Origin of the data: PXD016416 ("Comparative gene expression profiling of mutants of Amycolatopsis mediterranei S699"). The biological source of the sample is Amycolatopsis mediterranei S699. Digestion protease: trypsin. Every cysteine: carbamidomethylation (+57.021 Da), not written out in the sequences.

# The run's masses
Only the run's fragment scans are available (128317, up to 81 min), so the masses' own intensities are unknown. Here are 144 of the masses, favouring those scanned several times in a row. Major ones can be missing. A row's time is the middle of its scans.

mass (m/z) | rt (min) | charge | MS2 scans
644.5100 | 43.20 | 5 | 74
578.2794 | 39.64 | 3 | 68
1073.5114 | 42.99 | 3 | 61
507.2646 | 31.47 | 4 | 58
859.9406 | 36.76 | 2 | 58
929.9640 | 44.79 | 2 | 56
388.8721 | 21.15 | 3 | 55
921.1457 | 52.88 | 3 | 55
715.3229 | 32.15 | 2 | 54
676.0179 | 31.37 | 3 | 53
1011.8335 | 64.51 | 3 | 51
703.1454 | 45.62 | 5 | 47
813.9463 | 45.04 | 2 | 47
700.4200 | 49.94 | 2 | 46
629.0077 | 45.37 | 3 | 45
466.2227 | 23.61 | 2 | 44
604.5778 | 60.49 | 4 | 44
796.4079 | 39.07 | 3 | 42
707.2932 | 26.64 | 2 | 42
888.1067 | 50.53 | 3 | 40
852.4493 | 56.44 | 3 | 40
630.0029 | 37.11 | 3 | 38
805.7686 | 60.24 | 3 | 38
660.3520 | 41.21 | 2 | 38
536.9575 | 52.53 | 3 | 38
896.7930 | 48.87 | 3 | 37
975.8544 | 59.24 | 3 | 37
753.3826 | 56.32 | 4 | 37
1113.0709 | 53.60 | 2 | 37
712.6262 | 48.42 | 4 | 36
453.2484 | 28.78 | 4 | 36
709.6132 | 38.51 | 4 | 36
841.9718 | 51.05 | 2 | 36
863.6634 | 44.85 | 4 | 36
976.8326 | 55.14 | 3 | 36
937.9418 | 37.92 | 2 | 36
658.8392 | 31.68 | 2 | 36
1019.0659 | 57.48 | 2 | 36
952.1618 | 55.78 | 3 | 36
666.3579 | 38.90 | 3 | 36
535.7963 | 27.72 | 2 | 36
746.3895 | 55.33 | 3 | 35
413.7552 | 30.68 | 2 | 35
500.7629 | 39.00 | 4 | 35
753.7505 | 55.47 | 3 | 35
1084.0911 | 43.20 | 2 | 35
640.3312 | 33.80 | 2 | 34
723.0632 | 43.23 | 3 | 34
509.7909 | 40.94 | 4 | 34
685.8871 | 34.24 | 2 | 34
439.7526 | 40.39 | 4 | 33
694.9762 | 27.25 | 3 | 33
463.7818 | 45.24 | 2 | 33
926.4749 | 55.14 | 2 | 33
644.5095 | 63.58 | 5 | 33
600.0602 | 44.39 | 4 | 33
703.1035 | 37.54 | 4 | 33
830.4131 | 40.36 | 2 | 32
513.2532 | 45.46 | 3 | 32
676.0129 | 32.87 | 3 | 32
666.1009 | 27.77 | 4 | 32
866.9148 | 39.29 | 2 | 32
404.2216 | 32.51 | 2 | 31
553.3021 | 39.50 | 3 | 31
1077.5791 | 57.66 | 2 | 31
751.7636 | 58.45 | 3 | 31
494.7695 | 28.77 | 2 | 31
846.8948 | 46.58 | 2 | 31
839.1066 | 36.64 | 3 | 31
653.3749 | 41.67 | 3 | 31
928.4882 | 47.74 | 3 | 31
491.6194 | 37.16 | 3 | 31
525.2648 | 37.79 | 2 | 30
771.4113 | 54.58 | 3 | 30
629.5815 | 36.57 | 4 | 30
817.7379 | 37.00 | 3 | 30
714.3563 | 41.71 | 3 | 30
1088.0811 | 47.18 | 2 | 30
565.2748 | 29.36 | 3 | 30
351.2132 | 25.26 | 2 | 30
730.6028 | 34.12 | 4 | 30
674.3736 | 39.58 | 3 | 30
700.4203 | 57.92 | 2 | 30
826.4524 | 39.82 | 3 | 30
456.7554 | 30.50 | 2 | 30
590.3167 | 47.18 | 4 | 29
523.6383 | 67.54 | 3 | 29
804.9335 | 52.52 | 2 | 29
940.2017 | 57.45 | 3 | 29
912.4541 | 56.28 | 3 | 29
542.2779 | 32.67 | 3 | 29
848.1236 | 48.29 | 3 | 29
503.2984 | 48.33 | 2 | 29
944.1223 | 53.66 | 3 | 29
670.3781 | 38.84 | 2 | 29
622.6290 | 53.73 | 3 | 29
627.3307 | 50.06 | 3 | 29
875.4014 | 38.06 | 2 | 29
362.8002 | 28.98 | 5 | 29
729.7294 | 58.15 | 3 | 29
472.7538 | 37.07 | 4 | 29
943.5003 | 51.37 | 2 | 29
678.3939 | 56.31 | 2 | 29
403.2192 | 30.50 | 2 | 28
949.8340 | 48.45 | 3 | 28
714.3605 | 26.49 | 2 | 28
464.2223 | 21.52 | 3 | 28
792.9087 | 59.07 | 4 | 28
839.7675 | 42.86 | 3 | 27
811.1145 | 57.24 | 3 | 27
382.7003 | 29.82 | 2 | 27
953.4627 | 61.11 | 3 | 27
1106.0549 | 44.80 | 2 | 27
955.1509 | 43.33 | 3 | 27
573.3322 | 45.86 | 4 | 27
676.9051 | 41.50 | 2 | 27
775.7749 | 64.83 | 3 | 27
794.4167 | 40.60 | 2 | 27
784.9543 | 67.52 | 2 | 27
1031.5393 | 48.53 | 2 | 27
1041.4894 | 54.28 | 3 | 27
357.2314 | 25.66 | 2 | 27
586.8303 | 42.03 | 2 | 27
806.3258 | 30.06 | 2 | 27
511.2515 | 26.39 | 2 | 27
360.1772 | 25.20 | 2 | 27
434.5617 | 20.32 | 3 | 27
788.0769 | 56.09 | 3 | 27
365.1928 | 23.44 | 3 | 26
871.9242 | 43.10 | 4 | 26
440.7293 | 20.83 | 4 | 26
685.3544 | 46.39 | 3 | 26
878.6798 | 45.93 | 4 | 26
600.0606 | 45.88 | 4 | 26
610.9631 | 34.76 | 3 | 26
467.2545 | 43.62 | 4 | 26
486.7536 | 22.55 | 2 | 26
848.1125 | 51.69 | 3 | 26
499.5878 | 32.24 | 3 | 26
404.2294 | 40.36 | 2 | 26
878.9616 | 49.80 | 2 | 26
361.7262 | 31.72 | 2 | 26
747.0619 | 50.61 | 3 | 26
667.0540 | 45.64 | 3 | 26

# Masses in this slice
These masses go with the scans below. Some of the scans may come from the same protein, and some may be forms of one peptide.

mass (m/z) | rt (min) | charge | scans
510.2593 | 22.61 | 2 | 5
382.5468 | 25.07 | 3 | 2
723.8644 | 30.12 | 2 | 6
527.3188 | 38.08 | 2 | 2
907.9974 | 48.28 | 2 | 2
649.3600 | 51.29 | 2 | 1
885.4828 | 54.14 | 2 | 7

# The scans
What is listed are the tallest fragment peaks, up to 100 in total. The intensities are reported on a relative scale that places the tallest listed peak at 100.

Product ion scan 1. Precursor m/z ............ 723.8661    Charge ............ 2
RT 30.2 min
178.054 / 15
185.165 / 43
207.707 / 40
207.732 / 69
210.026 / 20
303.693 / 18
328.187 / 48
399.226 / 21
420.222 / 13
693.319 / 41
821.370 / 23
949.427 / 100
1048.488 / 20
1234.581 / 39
Proposed peptides:
  VLDAVQQSADSGTR (confident, 99%)
What each peak is: 185.165 (a2); 328.187 (b3); 399.226 (b4); 420.222 (y4); 693.319 (y7); 821.370 (y8); 949.427 (y9); 1048.488 (y10); 1234.581 (y12)

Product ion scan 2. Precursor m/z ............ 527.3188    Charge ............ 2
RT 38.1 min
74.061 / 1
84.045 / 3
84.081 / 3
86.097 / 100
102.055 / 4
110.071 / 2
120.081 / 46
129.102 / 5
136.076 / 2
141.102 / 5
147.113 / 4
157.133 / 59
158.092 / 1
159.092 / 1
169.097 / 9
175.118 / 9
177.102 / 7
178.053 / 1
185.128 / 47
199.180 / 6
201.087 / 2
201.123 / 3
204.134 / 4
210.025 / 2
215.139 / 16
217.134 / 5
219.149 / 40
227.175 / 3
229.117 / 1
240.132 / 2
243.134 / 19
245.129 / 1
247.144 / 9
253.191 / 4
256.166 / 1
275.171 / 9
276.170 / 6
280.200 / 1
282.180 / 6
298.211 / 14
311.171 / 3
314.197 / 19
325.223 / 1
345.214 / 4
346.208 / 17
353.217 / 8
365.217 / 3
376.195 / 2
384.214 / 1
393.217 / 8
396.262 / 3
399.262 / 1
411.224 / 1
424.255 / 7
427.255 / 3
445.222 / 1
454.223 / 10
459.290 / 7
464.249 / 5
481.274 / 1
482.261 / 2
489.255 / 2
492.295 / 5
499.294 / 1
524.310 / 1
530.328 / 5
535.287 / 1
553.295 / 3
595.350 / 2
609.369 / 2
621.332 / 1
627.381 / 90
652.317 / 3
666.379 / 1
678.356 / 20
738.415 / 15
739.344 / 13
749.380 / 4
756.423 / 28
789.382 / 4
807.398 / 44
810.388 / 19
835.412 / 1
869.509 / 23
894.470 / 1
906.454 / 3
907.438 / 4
Proposed peptides:
  ALIEPALAAGK (confident, 99%)
What each peak is: 84.045 (imm E-H2O); 84.081 (imm K-NH3); 86.097 (imm L/I); 102.055 (imm E); 129.102 (y1-H2O); 141.102 (PA-CO internal); 147.113 (y1); 157.133 (a2); 169.097 (PA internal); 185.128 (b2); 199.180 (LI-CO internal); 204.134 (y2); 215.139 (IE-CO internal); 227.175 (LI internal); 243.134 (IE internal); 256.166 (ALA internal); 275.171 (y3); 280.200 (b3-H2O); 282.180 (PAL internal); 298.211 (b3); 314.197 (y7++); 346.208 (y4); 353.217 (PALA internal); 399.262 (a4); 411.224 (IEPA internal); 424.255 (PALAA internal); 427.255 (b4); 459.290 (y5); 481.274 (PALAAG internal); 524.310 (b5); 530.328 (y6); 595.350 (b6); 627.381 (y7); 738.415 (y8-H2O); 756.423 (y8); 869.509 (y9)
Probable second peptide in the scan: FVEGEVAFR (2+, m/z 527.27): 175.118 (y1); 247.144 (b2); 492.295 (y4); 621.332 (y5); 678.356 (y6); 807.398 (y7)

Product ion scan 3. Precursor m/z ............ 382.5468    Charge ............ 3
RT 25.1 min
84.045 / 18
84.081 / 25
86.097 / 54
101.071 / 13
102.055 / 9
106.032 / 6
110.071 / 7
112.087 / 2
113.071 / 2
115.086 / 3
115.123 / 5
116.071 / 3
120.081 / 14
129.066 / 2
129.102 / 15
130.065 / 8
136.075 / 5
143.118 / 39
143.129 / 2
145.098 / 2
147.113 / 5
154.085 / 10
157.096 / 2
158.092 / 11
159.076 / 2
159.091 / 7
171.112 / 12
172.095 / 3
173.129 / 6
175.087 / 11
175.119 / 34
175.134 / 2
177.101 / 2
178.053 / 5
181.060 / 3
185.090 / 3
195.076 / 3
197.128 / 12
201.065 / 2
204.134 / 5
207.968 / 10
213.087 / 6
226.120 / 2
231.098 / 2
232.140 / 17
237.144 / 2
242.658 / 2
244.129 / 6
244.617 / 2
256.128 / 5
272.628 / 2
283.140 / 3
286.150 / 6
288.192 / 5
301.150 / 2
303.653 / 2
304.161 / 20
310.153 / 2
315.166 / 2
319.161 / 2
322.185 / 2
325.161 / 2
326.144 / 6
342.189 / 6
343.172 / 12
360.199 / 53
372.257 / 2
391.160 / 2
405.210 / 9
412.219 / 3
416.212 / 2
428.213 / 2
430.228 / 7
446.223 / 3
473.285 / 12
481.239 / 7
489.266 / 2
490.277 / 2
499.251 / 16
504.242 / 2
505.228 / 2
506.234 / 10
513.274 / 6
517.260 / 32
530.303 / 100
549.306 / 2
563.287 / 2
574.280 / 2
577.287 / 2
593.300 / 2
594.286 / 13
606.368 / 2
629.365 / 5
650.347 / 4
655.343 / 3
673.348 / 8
Proposed peptides:
  DKTTAVGLQGR (confident, 99%)
What each peak is: 84.045 (imm Q-NH3); 84.081 (imm K-NH3); 86.097 (imm L/I); 101.071 (imm Q); 112.087 (imm R-NH3); 129.102 (VG-CO internal); 143.118 (AV-CO internal); 157.096 (VG internal); 158.092 (y1-NH3); 171.112 (AV internal); 175.119 (y1); 226.120 (b2-H2O); 232.140 (y2); 237.144 (y4++); 244.129 (b2); 342.189 (y3-H2O); 343.172 (y3-NH3); 360.199 (y3); 428.213 (b4-H2O); 446.223 (b4); 473.285 (y4); 489.266 (a5); 499.251 (b5-H2O); 513.274 (y5-NH3); 517.260 (b5); 530.303 (y5); 629.365 (y6); 655.343 (b7-H2O); 673.348 (b7)

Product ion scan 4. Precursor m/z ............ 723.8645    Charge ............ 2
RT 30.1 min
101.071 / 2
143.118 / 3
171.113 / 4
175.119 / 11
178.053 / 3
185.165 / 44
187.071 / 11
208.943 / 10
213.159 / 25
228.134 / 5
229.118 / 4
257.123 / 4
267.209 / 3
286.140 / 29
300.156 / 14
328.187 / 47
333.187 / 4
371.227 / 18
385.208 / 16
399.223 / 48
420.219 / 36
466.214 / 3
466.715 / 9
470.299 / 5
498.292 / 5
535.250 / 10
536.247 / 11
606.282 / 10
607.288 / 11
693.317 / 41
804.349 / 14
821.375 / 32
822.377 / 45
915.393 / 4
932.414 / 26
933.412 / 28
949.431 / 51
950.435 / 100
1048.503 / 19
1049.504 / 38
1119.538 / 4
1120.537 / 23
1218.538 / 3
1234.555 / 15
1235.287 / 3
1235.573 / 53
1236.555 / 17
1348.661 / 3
The same precursor as scan 1 and at about the same time. Shared peaks include that scan's b3, b4, y4, y7, y8, y9, y10 and y12.
Proposed peptides:
  VLDAVQQSADSGTR (confident, 99%)
What each peak is: 101.071 (imm Q); 143.118 (AV-CO internal); 171.113 (AV internal); 175.119 (y1); 185.165 (a2); 187.071 (DA internal); 213.159 (b2); 228.134 (VQ internal); 229.118 (LD internal); 257.123 (QQ internal); 286.140 (DAV internal); 300.156 (LDA internal); 328.187 (b3); 333.187 (y3); 371.227 (a4); 399.223 (b4); 420.219 (y4); 466.214 (y9-H2O++); 470.299 (a5); 498.292 (b5); 535.250 (y5); 606.282 (y6); 693.317 (y7); 804.349 (y8-NH3); 821.375 (y8); 932.414 (y9-NH3); 933.412 (y9-NH3 isotope); 949.431 (y9); 1048.503 (y10); 1119.538 (y11); 1234.555 (y12)

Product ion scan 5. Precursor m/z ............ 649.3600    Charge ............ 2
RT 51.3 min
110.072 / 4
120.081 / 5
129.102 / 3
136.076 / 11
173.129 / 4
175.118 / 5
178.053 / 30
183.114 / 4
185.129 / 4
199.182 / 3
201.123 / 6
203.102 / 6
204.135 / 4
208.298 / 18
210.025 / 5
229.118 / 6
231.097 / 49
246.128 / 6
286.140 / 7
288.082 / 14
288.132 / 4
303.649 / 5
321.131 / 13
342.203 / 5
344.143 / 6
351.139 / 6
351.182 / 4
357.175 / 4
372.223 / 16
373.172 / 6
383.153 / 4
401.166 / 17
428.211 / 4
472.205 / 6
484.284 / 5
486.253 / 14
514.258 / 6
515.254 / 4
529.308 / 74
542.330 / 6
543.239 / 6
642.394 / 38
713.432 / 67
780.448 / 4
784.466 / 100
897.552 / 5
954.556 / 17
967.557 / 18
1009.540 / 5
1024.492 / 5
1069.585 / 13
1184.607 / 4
Proposed peptides:
  LDDGLAALPGVTR (confident, 99%)
What each peak is: 175.118 (y1); 185.129 (LA internal); 201.123 (a2); 229.118 (b2); 286.140 (DGL internal); 288.082 (DDG internal); 344.143 (b3); 357.175 (DGLA internal); 373.172 (a4); 383.153 (b4-H2O); 401.166 (b4); 486.253 (a5); 514.258 (b5); 529.308 (y5); 642.394 (y6); 713.432 (y7); 784.466 (y8); 897.552 (y9); 954.556 (y10); 1069.585 (y11); 1184.607 (y12)

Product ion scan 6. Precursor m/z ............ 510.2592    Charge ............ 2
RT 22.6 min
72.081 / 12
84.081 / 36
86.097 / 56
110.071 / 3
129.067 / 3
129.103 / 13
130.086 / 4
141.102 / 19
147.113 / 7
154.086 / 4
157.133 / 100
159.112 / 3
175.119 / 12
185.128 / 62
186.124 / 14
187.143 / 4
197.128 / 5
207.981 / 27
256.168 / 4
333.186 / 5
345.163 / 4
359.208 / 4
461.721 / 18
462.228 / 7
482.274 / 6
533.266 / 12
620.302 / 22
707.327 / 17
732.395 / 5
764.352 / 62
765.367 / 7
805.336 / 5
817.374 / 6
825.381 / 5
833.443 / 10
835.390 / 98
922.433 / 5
Proposed peptides:
  ALAGSSAESAR (confident, 99%)
What each peak is: 86.097 (imm L/I); 129.067 (AG internal); 157.133 (a2); 175.119 (y1); 185.128 (b2); 256.168 (b3); 333.186 (y3); 345.163 (y7-H2O++); 462.228 (y4); 533.266 (y5); 620.302 (y6); 707.327 (y7); 764.352 (y8); 817.374 (y9-H2O); 835.390 (y9)

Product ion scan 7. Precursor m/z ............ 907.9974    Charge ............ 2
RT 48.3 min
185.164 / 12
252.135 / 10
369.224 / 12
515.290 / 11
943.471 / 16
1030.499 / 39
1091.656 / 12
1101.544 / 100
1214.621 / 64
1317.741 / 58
Proposed peptides:
  VLSTSLIASGANWGPSVR (probable, 90%)
What each peak is: 185.164 (a2); 515.290 (y5); 943.471 (y9); 1030.499 (y10); 1101.544 (y11); 1214.621 (y12)

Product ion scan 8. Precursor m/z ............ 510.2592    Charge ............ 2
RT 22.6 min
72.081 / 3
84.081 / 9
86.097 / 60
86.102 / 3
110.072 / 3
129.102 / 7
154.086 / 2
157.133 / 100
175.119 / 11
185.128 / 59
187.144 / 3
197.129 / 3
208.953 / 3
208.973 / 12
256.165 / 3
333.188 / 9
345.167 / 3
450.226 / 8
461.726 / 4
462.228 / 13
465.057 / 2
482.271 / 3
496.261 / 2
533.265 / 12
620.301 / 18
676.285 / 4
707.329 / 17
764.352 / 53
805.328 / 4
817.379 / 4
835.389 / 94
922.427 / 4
The same precursor as scan 6 and at about the same time. Shared peaks include scan 6's y1, y3, y4, y5, y6, y7, y8 and y9.
Proposed peptides:
  ALAGSSAESAR (confident, 99%)
What each peak is: 86.097 (imm L/I); 157.133 (a2); 175.119 (y1); 185.128 (b2); 256.165 (b3); 333.188 (y3); 345.167 (y7-H2O++); 462.228 (y4); 533.265 (y5); 620.301 (y6); 707.329 (y7); 764.352 (y8); 817.379 (y9-H2O); 835.389 (y9)

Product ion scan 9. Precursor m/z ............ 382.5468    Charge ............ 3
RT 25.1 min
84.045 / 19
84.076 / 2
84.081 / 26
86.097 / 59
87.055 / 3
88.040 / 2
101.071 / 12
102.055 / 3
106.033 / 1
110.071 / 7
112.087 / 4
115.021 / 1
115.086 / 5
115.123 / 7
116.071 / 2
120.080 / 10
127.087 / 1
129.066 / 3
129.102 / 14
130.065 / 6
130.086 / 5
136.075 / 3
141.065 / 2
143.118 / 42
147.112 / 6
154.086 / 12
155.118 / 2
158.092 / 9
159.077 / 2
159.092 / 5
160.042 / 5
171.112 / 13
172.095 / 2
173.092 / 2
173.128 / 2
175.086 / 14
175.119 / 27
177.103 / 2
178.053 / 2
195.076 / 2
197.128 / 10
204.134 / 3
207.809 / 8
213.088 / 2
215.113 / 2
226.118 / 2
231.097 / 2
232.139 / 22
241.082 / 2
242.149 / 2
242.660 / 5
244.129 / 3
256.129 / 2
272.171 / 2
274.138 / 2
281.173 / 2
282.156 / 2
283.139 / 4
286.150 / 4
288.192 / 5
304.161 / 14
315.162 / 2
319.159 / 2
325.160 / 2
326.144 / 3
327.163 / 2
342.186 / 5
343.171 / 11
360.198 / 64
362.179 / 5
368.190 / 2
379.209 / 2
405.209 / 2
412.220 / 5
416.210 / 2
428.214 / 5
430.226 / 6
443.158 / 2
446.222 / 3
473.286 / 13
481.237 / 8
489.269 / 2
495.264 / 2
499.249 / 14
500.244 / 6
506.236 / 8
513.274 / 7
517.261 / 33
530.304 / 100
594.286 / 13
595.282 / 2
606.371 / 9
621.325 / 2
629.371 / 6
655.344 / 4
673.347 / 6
Same precursor as scan 3 and at about the same time. Shared peaks include that scan's b5, b7, y1, y2, y3, y4, y5 and y6.
Proposed peptides:
  DKTTAVGLQGR (confident, 99%)
What each peak is: 84.045 (imm Q-NH3); 84.081 (imm K-NH3); 86.097 (imm L/I); 88.040 (a1); 101.071 (imm Q); 112.087 (imm R-NH3); 143.118 (AV-CO internal); 158.092 (y1-NH3); 171.112 (AV internal); 173.092 (b3++); 175.119 (y1); 215.113 (y2-NH3); 226.118 (b2-H2O); 232.139 (y2); 242.149 (LQ internal); 244.129 (b2); 256.129 (TTA-H2O internal); 274.138 (TTA internal); 327.163 (b3-H2O); 342.186 (y3-H2O); 343.171 (y3-NH3); 360.198 (y3); 428.214 (b4-H2O); 446.222 (b4); 473.286 (y4); 489.269 (a5); 499.249 (b5-H2O); 513.274 (y5-NH3); 517.261 (b5); 530.304 (y5); 629.371 (y6); 655.344 (b7-H2O); 673.347 (b7)

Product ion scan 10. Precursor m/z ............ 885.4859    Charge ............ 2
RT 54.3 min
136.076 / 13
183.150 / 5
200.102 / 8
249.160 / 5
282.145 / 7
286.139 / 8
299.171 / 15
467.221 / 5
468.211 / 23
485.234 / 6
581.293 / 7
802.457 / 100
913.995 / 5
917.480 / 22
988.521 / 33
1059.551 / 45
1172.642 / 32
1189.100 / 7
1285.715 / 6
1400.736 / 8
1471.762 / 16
Proposed peptides:
  QAVADLLAADPAGVVFGR (confident, 99%)
What each peak is: 200.102 (b2); 282.145 (b3-NH3); 286.139 (VAD internal); 299.171 (b3); 467.221 (b5-H2O); 468.211 (b5-NH3); 485.234 (b5); 581.293 (b6-NH3); 802.457 (y8); 917.480 (y9); 988.521 (y10); 1059.551 (y11); 1172.642 (y12); 1285.715 (y13); 1400.736 (y14); 1471.762 (y15)

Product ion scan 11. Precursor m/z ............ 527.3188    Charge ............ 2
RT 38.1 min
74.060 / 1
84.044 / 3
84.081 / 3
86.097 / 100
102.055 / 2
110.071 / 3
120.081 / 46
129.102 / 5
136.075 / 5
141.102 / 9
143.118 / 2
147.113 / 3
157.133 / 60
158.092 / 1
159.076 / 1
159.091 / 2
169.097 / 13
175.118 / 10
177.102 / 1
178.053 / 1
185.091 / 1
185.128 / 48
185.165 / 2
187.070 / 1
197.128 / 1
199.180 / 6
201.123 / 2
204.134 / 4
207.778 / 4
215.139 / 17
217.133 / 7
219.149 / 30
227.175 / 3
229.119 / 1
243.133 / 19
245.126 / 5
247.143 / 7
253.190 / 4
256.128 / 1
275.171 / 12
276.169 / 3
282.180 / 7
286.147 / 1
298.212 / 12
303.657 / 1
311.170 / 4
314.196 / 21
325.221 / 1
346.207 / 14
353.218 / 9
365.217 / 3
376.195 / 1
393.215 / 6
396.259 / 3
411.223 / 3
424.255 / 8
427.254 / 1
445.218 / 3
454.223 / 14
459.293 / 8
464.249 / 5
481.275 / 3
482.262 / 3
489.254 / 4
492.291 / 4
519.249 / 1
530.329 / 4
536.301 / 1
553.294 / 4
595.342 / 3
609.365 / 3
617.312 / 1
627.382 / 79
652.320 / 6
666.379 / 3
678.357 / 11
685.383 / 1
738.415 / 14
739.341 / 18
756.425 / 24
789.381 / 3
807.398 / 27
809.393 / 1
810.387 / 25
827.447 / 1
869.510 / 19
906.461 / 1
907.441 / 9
Same precursor as scan 2 and at about the same time. The peaks in common include scan 2's y3, y4, y5, y6, y7, y7++, y8 and y9.
Proposed peptides:
  ALIEPALAAGK (confident, 99%)
What each peak is: 84.044 (imm E-H2O); 84.081 (imm K-NH3); 86.097 (imm L/I); 102.055 (imm E); 129.102 (y1-H2O); 141.102 (PA-CO internal); 147.113 (y1); 157.133 (a2); 169.097 (PA internal); 185.128 (b2); 199.180 (LI-CO internal); 204.134 (y2); 215.139 (IE-CO internal); 227.175 (LI internal); 243.133 (IE internal); 275.171 (y3); 282.180 (PAL internal); 298.212 (b3); 314.196 (y7++); 346.207 (y4); 353.218 (PALA internal); 411.223 (IEPA internal); 424.255 (PALAA internal); 427.254 (b4); 459.293 (y5); 481.275 (PALAAG internal); 530.329 (y6); 595.342 (b6); 627.382 (y7); 738.415 (y8-H2O); 756.425 (y8); 869.510 (y9)
Probable second peptide in the scan: FVEGEVAFR (2+, m/z 527.27): 175.118 (y1); 247.143 (b2); 492.291 (y4); 678.357 (y6); 807.398 (y7); 906.461 (y8)

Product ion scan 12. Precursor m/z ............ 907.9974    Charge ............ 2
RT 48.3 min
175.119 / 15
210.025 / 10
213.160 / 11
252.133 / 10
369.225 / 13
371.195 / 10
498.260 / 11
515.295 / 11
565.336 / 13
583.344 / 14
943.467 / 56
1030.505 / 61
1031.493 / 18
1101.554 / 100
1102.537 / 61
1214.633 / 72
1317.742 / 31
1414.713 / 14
Same precursor as scan 7 and at about the same time. Recurring here: scan 7's y5, y9, y10, y11 and y12.
Proposed peptides:
  VLSTSLIASGANWGPSVR (probable, 90%)
What each peak is: 175.119 (y1); 213.160 (b2); 498.260 (y5-NH3); 515.295 (y5); 583.344 (b6-H2O); 943.467 (y9); 1030.505 (y10); 1101.554 (y11); 1214.633 (y12)

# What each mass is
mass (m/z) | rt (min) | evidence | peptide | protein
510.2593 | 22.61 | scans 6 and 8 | ALAGSSAESAR | Oxidoreductase (A0A9R0UGC0)
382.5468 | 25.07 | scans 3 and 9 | DKTTAVGLQGR | Oxidoreductase (A0A9R0UGC0)
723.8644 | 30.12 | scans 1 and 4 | VLDAVQQSADSGTR | Oxidoreductase (A0A9R0UGC0)
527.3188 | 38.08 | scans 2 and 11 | ALIEPALAAGK | Oxidoreductase (A0A9R0UGC0)
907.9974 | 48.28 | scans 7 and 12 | VLSTSLIASGANWGPSVR | Oxidoreductase (A0A9R0UGC0)
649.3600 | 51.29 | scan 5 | LDDGLAALPGVTR | Cysteine desulfurase (A0A9R0NYK1)
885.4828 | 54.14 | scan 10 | QAVADLLAADPAGVVFGR | Cysteine desulfurase (A0A9R0NYK1)

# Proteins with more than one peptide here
- Scans 1, 2, 3, 4, 6, 7, 8, 9, 11 and 12: 5 peptides of Oxidoreductase (RAM_47140, A0A9R0UGC0). These scans cover residues 36-46, 84-94, 118-128, 148-165 and 340-353 of its 359 residues.
- Scans 5 and 10: 2 peptides of Cysteine desulfurase (RAM_22780, A0A9R0NYK1). These scans cover residues 68-85 and 304-316 of its 399 residues.